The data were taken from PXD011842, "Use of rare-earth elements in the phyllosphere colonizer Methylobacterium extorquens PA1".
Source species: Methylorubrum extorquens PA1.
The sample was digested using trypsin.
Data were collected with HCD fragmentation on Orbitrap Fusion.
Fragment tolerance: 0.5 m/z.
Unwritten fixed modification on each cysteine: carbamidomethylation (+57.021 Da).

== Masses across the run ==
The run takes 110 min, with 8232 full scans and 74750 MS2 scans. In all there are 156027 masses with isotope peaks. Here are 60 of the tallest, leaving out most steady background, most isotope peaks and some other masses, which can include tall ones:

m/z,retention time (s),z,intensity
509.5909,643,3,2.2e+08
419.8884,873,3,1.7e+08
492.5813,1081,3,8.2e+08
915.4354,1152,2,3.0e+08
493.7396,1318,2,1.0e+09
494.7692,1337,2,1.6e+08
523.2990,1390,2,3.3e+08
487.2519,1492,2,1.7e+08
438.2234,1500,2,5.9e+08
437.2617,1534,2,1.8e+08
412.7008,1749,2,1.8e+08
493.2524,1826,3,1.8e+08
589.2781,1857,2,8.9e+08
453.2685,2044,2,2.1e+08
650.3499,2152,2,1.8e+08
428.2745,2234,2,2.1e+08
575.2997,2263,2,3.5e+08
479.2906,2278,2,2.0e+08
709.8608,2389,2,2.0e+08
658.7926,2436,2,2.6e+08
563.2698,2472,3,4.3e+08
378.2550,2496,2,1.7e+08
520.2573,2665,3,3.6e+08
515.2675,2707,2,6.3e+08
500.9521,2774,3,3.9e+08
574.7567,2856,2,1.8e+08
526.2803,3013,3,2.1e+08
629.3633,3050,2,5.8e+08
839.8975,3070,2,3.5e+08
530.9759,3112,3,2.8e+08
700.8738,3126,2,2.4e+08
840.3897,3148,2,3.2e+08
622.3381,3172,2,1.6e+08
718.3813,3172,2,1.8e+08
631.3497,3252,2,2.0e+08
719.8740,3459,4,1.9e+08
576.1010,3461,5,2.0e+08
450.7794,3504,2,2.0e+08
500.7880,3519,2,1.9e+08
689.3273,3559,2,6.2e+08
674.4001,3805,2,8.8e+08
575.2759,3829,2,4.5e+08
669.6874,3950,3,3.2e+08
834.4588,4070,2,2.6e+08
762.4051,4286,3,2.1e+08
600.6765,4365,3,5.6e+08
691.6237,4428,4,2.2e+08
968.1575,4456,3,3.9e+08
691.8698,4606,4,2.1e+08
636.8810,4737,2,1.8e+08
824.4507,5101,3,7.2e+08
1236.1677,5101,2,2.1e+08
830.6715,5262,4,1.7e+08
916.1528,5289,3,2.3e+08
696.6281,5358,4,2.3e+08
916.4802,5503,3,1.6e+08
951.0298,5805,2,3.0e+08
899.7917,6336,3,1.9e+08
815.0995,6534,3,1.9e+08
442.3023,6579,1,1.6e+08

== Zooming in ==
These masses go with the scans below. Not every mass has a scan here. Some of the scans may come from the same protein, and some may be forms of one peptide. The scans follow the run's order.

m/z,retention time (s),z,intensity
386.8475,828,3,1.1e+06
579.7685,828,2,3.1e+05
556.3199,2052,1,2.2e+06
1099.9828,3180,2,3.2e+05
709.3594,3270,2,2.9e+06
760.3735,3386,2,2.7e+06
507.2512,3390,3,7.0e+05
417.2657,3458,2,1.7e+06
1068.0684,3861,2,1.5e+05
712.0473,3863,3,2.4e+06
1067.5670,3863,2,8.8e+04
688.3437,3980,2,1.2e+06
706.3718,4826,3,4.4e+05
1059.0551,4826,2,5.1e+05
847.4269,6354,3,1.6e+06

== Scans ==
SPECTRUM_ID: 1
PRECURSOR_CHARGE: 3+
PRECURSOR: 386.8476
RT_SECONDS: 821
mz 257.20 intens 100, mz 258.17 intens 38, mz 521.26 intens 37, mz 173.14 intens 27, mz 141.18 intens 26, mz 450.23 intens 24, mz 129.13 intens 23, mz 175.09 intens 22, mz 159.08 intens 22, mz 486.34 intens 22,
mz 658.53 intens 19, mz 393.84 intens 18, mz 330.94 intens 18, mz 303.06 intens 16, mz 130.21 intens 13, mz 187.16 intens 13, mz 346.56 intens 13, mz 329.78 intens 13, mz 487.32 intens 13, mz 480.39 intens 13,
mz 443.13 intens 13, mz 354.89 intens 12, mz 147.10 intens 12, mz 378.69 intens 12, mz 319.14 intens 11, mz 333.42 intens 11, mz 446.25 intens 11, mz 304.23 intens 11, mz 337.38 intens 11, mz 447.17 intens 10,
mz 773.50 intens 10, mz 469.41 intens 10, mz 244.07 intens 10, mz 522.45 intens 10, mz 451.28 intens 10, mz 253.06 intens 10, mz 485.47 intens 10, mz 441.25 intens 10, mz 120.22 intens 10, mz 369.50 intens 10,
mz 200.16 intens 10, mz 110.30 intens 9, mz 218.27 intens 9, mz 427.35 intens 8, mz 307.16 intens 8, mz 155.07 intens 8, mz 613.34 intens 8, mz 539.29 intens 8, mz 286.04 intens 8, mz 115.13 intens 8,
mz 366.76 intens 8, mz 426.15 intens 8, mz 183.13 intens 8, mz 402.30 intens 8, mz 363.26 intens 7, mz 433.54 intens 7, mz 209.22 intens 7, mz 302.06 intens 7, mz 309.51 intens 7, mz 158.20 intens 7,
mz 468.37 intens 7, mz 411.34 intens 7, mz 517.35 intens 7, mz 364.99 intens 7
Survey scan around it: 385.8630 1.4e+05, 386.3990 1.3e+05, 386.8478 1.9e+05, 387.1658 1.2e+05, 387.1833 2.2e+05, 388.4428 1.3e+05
Best candidate: ADAQDHAFGAR
Probability correct: 0.99
Fragment ions: 175.09 (y1), 303.06 (y3), 450.23 (y4), 521.26 (y5), 658.53 (y6), 329.78 (y6²⁺), 773.50 (y7), 363.26 (y10³⁺), 187.16 (b2), 158.20 (y1-NH3), 286.04 (y3-NH3), 159.08 (a2), 120.22 (imm(F)), 522.45 (y5+i)

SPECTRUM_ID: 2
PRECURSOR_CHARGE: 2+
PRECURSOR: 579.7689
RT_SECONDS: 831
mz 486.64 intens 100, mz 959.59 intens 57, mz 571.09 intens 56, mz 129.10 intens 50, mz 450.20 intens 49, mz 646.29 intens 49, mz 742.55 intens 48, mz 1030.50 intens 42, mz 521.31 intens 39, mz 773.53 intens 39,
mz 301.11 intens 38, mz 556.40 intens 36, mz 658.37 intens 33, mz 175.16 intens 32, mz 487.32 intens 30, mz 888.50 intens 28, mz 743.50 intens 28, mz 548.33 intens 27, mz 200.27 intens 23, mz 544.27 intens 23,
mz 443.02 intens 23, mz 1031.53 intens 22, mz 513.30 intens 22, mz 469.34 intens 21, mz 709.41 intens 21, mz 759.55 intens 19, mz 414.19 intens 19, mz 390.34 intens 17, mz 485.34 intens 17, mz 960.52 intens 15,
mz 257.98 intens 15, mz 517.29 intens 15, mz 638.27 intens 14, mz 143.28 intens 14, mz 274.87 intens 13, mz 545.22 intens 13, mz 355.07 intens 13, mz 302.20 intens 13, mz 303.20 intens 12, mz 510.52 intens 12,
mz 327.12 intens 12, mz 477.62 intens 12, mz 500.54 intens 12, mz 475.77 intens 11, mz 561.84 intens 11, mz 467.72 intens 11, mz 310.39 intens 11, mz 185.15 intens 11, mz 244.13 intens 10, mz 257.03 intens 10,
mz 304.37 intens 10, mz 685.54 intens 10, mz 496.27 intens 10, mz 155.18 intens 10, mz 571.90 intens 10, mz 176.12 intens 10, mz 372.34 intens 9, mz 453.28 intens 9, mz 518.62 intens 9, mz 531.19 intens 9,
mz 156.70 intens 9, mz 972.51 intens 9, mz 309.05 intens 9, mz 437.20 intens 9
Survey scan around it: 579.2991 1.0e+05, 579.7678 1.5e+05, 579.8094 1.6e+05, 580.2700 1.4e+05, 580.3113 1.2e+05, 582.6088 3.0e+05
The same neutral mass as scan 1, at another charge and at about the same time. Recurring here: that scan's y1, y3, y4, y5, y6 and y7.
Best candidate: ADAQDHAFGAR
Probability correct: 0.99
Fragment ions: 175.16 (y1), 303.20 (y3), 450.20 (y4), 521.31 (y5), 658.37 (y6), 773.53 (y7), 972.51 (y9), 486.64 (y9²⁺), 544.27 (y10²⁺), 638.27 (b6), 709.41 (b7), 571.09 (precursor-H2O²⁺)

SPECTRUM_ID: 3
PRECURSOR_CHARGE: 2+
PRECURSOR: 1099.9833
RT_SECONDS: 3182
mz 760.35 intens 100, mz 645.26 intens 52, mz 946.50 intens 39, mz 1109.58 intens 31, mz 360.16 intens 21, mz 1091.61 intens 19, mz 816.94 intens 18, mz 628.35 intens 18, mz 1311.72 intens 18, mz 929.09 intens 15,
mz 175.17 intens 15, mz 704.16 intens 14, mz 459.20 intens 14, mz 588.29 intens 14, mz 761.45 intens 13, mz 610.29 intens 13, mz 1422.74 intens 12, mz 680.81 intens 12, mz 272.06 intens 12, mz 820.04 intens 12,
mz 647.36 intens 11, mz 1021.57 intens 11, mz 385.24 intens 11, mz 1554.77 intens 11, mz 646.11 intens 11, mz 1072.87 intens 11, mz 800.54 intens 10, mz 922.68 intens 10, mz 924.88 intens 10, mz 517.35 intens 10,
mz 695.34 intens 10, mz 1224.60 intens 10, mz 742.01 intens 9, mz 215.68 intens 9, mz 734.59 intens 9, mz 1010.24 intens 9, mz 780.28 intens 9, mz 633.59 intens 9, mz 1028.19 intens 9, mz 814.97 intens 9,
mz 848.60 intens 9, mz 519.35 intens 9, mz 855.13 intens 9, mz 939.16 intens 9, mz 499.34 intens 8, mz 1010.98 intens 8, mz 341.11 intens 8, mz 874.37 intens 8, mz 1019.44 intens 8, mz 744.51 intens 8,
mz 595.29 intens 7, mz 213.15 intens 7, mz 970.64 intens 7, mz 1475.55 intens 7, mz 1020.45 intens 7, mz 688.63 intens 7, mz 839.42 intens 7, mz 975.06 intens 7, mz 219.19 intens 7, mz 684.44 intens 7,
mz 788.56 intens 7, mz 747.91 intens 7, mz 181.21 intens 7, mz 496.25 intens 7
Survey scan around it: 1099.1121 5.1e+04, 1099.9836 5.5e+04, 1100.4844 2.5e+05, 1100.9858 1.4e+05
Best candidate: TSTLNQDQSDYWN[Deamidated]GEVGQR
Probability correct: 0.98
Fragment ions: 175.17 (y1), 360.16 (y3), 459.20 (y4), 588.29 (y5), 946.50 (y8), 1109.58 (y9), 1224.60 (y10), 1311.72 (y11), 517.35 (b5), 272.06 (b3-H2O), 385.24 (b4-H2O), 499.34 (b5-H2O), 628.35 (b6-NH3 or y6-NH3), 645.26 (y6 or b6), 760.35 (y7 or b7), 1554.77 (y13 or b13)

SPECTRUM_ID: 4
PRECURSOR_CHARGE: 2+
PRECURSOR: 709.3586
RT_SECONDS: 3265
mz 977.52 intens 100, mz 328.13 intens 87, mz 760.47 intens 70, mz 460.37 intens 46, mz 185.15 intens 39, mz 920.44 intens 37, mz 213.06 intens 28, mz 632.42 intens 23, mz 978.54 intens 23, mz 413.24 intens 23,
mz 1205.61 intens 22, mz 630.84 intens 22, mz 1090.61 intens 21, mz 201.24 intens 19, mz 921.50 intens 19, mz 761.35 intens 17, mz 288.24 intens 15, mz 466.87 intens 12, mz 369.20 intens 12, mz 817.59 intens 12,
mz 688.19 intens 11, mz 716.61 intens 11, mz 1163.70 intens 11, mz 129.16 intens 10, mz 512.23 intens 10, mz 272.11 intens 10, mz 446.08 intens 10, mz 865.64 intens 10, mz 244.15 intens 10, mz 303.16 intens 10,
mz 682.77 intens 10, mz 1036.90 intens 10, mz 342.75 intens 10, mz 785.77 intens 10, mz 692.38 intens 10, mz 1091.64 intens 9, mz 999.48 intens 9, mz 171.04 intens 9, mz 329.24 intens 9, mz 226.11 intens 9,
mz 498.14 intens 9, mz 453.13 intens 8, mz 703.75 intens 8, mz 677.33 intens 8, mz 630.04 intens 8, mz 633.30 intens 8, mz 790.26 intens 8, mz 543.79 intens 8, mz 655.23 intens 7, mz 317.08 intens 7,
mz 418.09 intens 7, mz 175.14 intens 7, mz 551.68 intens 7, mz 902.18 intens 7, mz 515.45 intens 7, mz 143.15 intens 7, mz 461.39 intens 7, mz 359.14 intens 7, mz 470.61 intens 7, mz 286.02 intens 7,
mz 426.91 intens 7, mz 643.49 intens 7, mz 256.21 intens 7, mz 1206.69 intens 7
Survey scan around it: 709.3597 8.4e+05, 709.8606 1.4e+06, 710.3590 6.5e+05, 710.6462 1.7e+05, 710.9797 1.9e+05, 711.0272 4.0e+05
Best candidate: VLDIGCGAGDTALR
Probability correct: 0.99
Fragment ions: 175.14 (y1), 288.24 (y2), 460.37 (y4), 632.42 (y6), 760.47 (y8), 920.44 (y9), 977.52 (y10), 1090.61 (y11), 1205.61 (y12), 328.13 (b3), 185.15 (a2), 413.24 (a4), 461.39 (y4+i), 633.30 (y6+i), 761.35 (y8+i), 921.50 (y9+i), 978.54 (y10+i), 1091.64 (y11+i), 1206.69 (y12+i)

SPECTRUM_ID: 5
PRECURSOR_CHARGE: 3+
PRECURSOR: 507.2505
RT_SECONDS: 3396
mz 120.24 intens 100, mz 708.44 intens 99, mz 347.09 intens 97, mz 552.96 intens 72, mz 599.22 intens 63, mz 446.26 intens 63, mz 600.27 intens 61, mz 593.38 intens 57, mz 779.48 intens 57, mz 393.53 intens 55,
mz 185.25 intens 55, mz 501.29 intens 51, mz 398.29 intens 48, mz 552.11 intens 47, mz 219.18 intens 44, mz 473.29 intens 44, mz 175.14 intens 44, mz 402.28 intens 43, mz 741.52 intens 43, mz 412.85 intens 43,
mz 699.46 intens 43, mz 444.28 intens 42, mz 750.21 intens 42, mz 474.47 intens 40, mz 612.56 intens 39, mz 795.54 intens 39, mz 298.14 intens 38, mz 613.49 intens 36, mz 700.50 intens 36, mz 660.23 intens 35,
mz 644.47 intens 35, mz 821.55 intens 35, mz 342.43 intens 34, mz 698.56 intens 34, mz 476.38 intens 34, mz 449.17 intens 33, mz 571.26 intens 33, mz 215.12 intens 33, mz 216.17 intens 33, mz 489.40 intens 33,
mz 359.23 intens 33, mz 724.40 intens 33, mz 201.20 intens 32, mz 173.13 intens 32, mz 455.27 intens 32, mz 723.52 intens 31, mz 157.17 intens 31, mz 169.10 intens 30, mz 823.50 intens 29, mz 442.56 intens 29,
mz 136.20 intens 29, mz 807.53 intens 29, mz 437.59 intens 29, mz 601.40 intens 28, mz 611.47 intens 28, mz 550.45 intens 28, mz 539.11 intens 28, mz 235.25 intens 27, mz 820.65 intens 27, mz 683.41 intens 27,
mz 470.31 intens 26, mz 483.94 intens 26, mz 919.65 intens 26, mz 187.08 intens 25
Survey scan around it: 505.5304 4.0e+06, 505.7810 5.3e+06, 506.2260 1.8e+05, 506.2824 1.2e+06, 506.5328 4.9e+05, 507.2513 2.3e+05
Best candidate: VGDTPEAAADFVATR
Probability correct: 0.99
Fragment ions: 175.14 (y1), 347.09 (y3), 446.26 (y4), 593.38 (y5), 708.44 (y6), 779.48 (y7), 157.17 (b2), 187.08 (b4²⁺), 470.31 (b5), 599.22 (b6), 501.29 (precursor-H2O³⁺), 120.24 (imm(F))

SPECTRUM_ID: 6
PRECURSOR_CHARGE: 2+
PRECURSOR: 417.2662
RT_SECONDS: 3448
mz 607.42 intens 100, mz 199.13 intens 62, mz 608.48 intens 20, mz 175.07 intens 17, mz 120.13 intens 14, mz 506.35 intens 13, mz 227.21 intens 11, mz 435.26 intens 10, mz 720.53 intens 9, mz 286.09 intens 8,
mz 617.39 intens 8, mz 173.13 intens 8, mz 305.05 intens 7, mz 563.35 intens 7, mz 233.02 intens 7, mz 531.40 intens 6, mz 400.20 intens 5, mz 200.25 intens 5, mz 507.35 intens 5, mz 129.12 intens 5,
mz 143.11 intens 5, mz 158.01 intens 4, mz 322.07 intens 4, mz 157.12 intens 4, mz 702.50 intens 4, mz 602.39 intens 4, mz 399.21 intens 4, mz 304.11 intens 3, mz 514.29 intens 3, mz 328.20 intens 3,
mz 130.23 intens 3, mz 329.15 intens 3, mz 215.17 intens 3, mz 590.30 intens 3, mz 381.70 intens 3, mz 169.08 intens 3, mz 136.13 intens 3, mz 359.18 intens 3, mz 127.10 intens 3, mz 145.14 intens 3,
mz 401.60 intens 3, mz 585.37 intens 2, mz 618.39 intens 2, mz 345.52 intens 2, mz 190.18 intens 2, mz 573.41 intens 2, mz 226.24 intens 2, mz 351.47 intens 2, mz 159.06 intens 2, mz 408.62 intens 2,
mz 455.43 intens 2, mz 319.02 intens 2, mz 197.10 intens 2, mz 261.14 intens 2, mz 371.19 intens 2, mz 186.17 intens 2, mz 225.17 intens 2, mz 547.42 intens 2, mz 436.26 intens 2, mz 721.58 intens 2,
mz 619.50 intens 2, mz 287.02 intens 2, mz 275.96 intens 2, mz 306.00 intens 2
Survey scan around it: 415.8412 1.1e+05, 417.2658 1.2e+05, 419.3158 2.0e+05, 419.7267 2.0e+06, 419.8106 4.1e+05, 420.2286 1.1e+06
Best candidate: IITALFR
Probability correct: 0.99
Fragment ions: 175.07 (y1), 435.26 (y3), 506.35 (y4), 607.42 (y5), 720.53 (y6), 227.21 (b2), 328.20 (b3), 399.21 (b4), 157.12 (y1-H2O), 702.50 (y6-H2O), 199.13 (a2), 120.13 (imm(F)), 436.26 (y3+i), 507.35 (y4+i), 608.48 (y5+i), 721.58 (y6+i)

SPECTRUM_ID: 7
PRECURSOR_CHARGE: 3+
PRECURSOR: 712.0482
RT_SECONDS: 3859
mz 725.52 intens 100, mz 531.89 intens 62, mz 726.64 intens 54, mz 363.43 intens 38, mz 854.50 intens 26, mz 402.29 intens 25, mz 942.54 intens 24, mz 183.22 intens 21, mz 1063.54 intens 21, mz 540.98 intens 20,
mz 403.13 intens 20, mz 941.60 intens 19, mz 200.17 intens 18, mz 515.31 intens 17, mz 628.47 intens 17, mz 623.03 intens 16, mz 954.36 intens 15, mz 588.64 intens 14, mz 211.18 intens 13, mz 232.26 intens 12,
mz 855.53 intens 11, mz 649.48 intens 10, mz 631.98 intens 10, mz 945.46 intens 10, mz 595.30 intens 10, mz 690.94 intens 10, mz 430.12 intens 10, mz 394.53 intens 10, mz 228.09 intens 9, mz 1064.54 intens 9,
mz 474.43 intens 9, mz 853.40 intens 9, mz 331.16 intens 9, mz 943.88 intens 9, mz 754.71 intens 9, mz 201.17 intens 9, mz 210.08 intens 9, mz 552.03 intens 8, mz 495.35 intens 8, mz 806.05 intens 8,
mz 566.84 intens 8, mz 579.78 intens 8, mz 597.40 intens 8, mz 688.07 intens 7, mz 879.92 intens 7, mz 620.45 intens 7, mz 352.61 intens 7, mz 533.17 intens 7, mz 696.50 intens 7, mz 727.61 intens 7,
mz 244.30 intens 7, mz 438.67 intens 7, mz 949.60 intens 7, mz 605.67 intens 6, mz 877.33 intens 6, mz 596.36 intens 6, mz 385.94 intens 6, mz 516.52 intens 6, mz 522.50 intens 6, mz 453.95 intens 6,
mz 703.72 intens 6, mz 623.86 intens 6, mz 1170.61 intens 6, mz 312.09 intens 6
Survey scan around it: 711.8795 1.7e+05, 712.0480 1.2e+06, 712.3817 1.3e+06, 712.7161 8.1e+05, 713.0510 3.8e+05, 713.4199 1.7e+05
Best candidate: QVGSGGHVTAADLSEPLLAVGR
Probability correct: 0.99
Fragment ions: 232.26 (y2), 331.16 (y3), 402.29 (y4), 515.31 (y5), 628.47 (y6), 725.52 (y7), 363.43 (y7²⁺), 854.50 (y8), 941.60 (y9), 853.40 (y17²⁺), 954.36 (y20²⁺), 228.09 (b2), 312.09 (b7²⁺), 540.98 (b12²⁺), 597.40 (b13²⁺), 210.08 (b2-H2O), 211.18 (b2-NH3), 474.43 (b11-H2O²⁺), 1063.54 (b12-NH3), 531.89 (b12-H2O²⁺), 631.98 (b14-H2O²⁺), 696.50 (b15-H2O²⁺), 200.17 (a2), 595.30 (a7), 726.64 (y7+i), 855.53 (y8+i), 1064.54 (b12-NH3+i)

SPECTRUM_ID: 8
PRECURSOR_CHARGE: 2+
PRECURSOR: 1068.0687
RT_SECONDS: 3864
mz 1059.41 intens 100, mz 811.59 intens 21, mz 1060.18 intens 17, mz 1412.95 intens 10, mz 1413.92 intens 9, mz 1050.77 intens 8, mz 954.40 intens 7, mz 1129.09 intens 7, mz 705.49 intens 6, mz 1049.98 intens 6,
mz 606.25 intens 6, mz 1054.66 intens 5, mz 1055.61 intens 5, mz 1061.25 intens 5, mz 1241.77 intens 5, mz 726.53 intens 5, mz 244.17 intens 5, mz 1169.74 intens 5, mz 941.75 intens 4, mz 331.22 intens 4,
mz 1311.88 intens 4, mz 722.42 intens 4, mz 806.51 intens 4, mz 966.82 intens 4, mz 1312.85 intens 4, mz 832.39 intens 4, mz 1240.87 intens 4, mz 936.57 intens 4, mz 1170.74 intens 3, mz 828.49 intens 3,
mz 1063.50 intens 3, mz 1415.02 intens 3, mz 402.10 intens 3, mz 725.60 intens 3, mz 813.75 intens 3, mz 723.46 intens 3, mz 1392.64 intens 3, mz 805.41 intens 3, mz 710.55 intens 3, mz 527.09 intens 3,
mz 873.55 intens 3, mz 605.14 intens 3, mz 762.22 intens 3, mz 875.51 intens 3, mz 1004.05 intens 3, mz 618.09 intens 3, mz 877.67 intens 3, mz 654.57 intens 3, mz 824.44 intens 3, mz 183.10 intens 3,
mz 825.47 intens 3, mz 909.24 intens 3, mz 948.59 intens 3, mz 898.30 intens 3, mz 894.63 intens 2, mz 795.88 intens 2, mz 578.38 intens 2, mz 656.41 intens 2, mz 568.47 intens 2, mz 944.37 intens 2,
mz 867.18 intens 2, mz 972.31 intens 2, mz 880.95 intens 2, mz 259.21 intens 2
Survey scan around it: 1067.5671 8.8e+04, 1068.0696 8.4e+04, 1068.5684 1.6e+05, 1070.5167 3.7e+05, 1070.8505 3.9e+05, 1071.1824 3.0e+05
Best candidate: QVGSGGHVTAADLSEPLLAVGR as its M+1 isotope
Probability correct: 0.90
Fragment ions: 331.22 (y3), 725.60 (y7), 941.75 (y9), 1054.66 (y10), 1169.74 (y11), 1240.87 (y12), 1311.88 (y13), 1412.95 (y14), 722.42 (b8), 894.63 (b10), 606.25 (b7-NH3), 705.49 (b8-NH3), 805.41 (b9-H2O), 806.51 (b9-NH3), 877.67 (b10-NH3), 948.59 (b11-NH3), 1063.50 (b12-NH3), 1392.64 (b15-NH3), 1170.74 (y11+i), 1312.85 (y13+i), 1413.92 (y14+i)

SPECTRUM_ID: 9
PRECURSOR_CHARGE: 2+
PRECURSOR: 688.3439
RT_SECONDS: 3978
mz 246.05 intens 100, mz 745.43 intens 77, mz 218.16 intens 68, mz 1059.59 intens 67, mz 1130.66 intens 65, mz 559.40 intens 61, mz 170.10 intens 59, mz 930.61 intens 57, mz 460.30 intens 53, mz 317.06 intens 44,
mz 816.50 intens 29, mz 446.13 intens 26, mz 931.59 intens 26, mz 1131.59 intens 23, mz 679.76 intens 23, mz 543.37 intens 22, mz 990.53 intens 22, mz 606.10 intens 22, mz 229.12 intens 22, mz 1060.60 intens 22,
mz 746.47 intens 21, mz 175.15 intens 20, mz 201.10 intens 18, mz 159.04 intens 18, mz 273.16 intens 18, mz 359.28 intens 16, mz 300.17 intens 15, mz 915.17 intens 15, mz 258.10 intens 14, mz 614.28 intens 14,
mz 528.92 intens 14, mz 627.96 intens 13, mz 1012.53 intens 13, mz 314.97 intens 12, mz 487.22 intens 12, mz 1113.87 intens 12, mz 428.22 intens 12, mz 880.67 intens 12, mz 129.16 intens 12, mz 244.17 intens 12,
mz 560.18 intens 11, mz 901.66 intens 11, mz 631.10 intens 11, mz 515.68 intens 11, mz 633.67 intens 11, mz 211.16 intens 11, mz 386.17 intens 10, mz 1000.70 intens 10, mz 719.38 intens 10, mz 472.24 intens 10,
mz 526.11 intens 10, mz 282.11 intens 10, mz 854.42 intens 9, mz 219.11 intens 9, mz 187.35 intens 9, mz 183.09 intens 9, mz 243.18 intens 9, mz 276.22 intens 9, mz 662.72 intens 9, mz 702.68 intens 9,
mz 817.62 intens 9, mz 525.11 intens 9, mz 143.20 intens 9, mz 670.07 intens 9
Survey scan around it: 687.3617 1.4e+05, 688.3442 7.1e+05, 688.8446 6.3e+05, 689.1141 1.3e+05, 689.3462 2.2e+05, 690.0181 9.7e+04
Best candidate: NMAENAWVTLAR
Probability correct: 0.99
Fragment ions: 175.15 (y1), 359.28 (y3), 460.30 (y4), 559.40 (y5), 745.43 (y6), 816.50 (y7), 930.61 (y8), 1059.59 (y9), 1130.66 (y10), 317.06 (b3), 446.13 (b4), 300.17 (b3-NH3), 428.22 (b4-H2O), 614.28 (b6-NH3), 218.16 (a2), 229.12 (b2-NH3 or y2-NH3), 246.05 (b2 or y2), 159.04 (imm(W)), 746.47 (y6+i), 817.62 (y7+i), 931.59 (y8+i), 1060.60 (y9+i), 1131.59 (y10+i)

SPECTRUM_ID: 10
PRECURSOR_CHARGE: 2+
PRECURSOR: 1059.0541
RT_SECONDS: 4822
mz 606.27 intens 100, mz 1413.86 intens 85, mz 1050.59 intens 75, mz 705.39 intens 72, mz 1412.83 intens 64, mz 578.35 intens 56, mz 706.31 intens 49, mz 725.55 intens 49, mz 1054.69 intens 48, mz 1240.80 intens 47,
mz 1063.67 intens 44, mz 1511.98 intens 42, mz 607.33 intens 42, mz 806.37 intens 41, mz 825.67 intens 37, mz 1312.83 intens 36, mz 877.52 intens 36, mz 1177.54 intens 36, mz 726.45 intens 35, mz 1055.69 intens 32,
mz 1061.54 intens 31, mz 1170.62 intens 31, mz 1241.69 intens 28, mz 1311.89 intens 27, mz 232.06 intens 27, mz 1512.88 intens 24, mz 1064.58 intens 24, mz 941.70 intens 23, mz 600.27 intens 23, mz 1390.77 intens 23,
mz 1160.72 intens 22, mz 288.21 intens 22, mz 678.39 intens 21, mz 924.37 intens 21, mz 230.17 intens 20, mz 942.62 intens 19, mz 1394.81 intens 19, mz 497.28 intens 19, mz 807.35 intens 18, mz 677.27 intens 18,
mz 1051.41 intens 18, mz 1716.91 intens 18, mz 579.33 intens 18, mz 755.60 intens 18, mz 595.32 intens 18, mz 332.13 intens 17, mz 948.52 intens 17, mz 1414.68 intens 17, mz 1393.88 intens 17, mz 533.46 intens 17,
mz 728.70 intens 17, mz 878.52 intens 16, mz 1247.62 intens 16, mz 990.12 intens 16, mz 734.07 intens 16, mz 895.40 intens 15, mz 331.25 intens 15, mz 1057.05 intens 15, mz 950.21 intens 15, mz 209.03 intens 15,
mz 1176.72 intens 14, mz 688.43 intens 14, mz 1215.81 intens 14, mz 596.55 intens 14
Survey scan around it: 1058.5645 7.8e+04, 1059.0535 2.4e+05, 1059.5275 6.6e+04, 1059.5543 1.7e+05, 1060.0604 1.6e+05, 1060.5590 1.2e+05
Against scan 7, the neutral mass is about 17.03 Da lighter. Shared peaks include that scan's y2, y3, y7 and y9.
Best candidate: [Gln->pyro-Glu]-QVGSGGHVTAADLSEPLLAVGR
Probability correct: 0.90
Fragment ions: 232.06 (y2), 331.25 (y3), 725.55 (y7), 941.70 (y9), 1054.69 (y10), 1240.80 (y12), 1311.89 (y13), 1412.83 (y14), 1511.98 (y15), 606.27 (b7), 705.39 (b8), 806.37 (b9), 877.52 (b10), 948.52 (b11), 1063.67 (b12), 1176.72 (b13), 497.28 (y5-H2O), 1394.81 (y14-H2O), 688.43 (b8-NH3), 578.35 (a7), 677.27 (a8), 607.33 (b7+i), 807.35 (b9+i), 878.52 (b10+i), 1055.69 (y10+i), 1064.58 (b12+i), 1241.69 (y12+i), 1512.88 (y15+i)

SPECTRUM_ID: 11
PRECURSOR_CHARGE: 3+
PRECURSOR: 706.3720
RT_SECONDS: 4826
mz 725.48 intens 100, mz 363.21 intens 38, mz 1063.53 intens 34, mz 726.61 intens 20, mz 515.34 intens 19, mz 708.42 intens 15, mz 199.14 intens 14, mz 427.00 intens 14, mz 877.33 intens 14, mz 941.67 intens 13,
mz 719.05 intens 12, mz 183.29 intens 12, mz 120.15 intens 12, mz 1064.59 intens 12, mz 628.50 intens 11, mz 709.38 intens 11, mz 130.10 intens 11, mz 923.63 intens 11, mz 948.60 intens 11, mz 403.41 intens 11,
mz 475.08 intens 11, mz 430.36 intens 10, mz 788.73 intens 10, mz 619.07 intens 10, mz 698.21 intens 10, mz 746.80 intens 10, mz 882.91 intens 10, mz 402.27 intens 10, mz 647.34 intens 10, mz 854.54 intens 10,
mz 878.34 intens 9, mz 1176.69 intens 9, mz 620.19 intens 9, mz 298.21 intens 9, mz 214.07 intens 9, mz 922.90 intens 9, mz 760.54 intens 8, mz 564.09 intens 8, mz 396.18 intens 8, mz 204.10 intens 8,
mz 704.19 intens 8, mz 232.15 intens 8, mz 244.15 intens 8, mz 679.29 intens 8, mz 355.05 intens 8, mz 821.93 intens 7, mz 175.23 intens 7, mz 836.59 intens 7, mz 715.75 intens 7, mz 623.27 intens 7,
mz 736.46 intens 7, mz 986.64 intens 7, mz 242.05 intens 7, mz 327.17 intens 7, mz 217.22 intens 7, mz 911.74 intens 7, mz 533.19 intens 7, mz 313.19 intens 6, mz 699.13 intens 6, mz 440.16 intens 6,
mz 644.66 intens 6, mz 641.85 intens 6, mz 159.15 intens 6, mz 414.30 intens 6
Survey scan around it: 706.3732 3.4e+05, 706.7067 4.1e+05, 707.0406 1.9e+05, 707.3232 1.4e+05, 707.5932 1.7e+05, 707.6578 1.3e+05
Same neutral mass as scan 10, at another charge and at about the same time. The peaks in common include scan 10's b10, b11, b12, b13, y2, y7 and y9.
Best candidate: [Gln->pyro-Glu]-QVGSGGHVTAADLSEPLLAVGR
Probability correct: 0.99
Fragment ions: 175.23 (y1), 232.15 (y2), 402.27 (y4), 515.34 (y5), 628.50 (y6), 725.48 (y7), 363.21 (y7²⁺), 854.54 (y8), 941.67 (y9), 877.33 (b10), 948.60 (b11), 475.08 (b11²⁺), 1063.53 (b12), 1176.69 (b13), 313.19 (y3-H2O), 708.42 (y7-NH3), 836.59 (y8-H2O), 923.63 (y9-H2O), 736.46 (b16-H2O²⁺), 327.17 (a4), 726.61 (y7+i), 878.34 (b10+i), 1064.59 (b12+i)

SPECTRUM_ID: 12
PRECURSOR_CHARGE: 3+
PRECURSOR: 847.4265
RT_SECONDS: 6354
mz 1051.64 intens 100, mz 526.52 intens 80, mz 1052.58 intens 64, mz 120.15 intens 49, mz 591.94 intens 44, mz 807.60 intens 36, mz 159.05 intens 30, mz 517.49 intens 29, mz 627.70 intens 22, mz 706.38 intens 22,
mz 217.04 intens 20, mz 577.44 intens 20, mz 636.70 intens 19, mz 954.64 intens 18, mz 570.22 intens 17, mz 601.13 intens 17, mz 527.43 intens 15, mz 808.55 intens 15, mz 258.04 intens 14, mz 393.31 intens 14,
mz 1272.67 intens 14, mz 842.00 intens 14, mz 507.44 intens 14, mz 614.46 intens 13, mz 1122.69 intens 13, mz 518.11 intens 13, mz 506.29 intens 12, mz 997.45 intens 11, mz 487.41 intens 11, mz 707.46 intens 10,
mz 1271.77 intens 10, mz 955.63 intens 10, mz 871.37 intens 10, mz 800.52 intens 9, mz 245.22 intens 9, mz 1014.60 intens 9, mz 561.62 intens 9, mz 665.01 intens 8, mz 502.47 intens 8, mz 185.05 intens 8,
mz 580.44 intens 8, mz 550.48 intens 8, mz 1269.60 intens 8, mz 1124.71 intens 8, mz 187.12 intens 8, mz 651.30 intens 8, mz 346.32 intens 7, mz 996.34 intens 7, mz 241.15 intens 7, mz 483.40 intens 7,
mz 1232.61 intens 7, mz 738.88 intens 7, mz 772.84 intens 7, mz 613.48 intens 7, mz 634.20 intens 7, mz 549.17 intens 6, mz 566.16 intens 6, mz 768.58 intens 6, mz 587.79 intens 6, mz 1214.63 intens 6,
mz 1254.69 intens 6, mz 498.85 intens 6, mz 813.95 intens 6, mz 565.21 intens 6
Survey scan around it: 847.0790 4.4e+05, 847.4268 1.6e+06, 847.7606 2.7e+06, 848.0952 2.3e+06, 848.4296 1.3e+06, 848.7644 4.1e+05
Best candidate: WALYHEALDTAFAPFTEALFAR
Probability correct: 0.99
Fragment ions: 393.31 (y3), 506.29 (y4), 577.44 (y5), 706.38 (y6), 807.60 (y7), 954.64 (y8), 1051.64 (y9), 526.52 (y9²⁺), 1122.69 (y10), 1269.60 (y11), 800.52 (b6), 550.48 (b9²⁺), 601.13 (b10²⁺), 1271.77 (b11), 636.70 (b11²⁺), 241.15 (b2-NH3), 871.37 (y16²⁺ or b7), 120.15 (imm(F)), 159.05 (imm(W)), 707.46 (y6+i), 808.55 (y7+i), 955.63 (y8+i), 1052.58 (y9+i)

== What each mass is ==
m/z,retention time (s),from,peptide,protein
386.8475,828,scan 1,ADAQDHAFGAR,Class I SAM-dependent methyltransferase (A0AAX3WHR4)
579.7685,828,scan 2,ADAQDHAFGAR,Class I SAM-dependent methyltransferase (A0AAX3WHR4)
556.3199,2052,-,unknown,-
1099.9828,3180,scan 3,TSTLNQDQSDYWN[Deamidated]GEVGQR,Class I SAM-dependent methyltransferase (A0AAX3WHR4)
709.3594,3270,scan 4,VLDIGCGAGDTALR,Class I SAM-dependent methyltransferase (A0AAX3WHR4)
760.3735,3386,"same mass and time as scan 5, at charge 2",VGDTPEAAADFVATR,Class I SAM-dependent methyltransferase (A0AAX3WHR4)
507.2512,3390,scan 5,VGDTPEAAADFVATR,Class I SAM-dependent methyltransferase (A0AAX3WHR4)
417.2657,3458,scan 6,IITALFR,Class I SAM-dependent methyltransferase (A0AAX3WHR4)
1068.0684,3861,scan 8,QVGSGGHVTAADLSEPLLAVGR as its M+1 isotope,Class I SAM-dependent methyltransferase (A0AAX3WHR4)
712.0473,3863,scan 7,QVGSGGHVTAADLSEPLLAVGR,Class I SAM-dependent methyltransferase (A0AAX3WHR4)
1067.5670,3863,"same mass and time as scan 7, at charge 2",QVGSGGHVTAADLSEPLLAVGR,Class I SAM-dependent methyltransferase (A0AAX3WHR4)
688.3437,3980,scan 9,NMAENAWVTLAR,Class I SAM-dependent methyltransferase (A0AAX3WHR4)
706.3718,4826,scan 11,[Gln->pyro-Glu]-QVGSGGHVTAADLSEPLLAVGR,Class I SAM-dependent methyltransferase (A0AAX3WHR4)
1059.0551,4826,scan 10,[Gln->pyro-Glu]-QVGSGGHVTAADLSEPLLAVGR,Class I SAM-dependent methyltransferase (A0AAX3WHR4)
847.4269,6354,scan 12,WALYHEALDTAFAPFTEALFAR,Class I SAM-dependent methyltransferase (A0AAX3WHR4)

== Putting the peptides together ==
- Scans 1, 2, 3, 4, 5, 6, 7, 8, 9, 10, 11 and 12: 8 peptides of Class I SAM-dependent methyltransferase (KEC54_05910, A0AAX3WHR4, Methylorubrum extorquens). These scans cover residues 2-42, 51-64, 68-89, 107-117, 157-168, 220-234 and 255-261 of its 282 residues.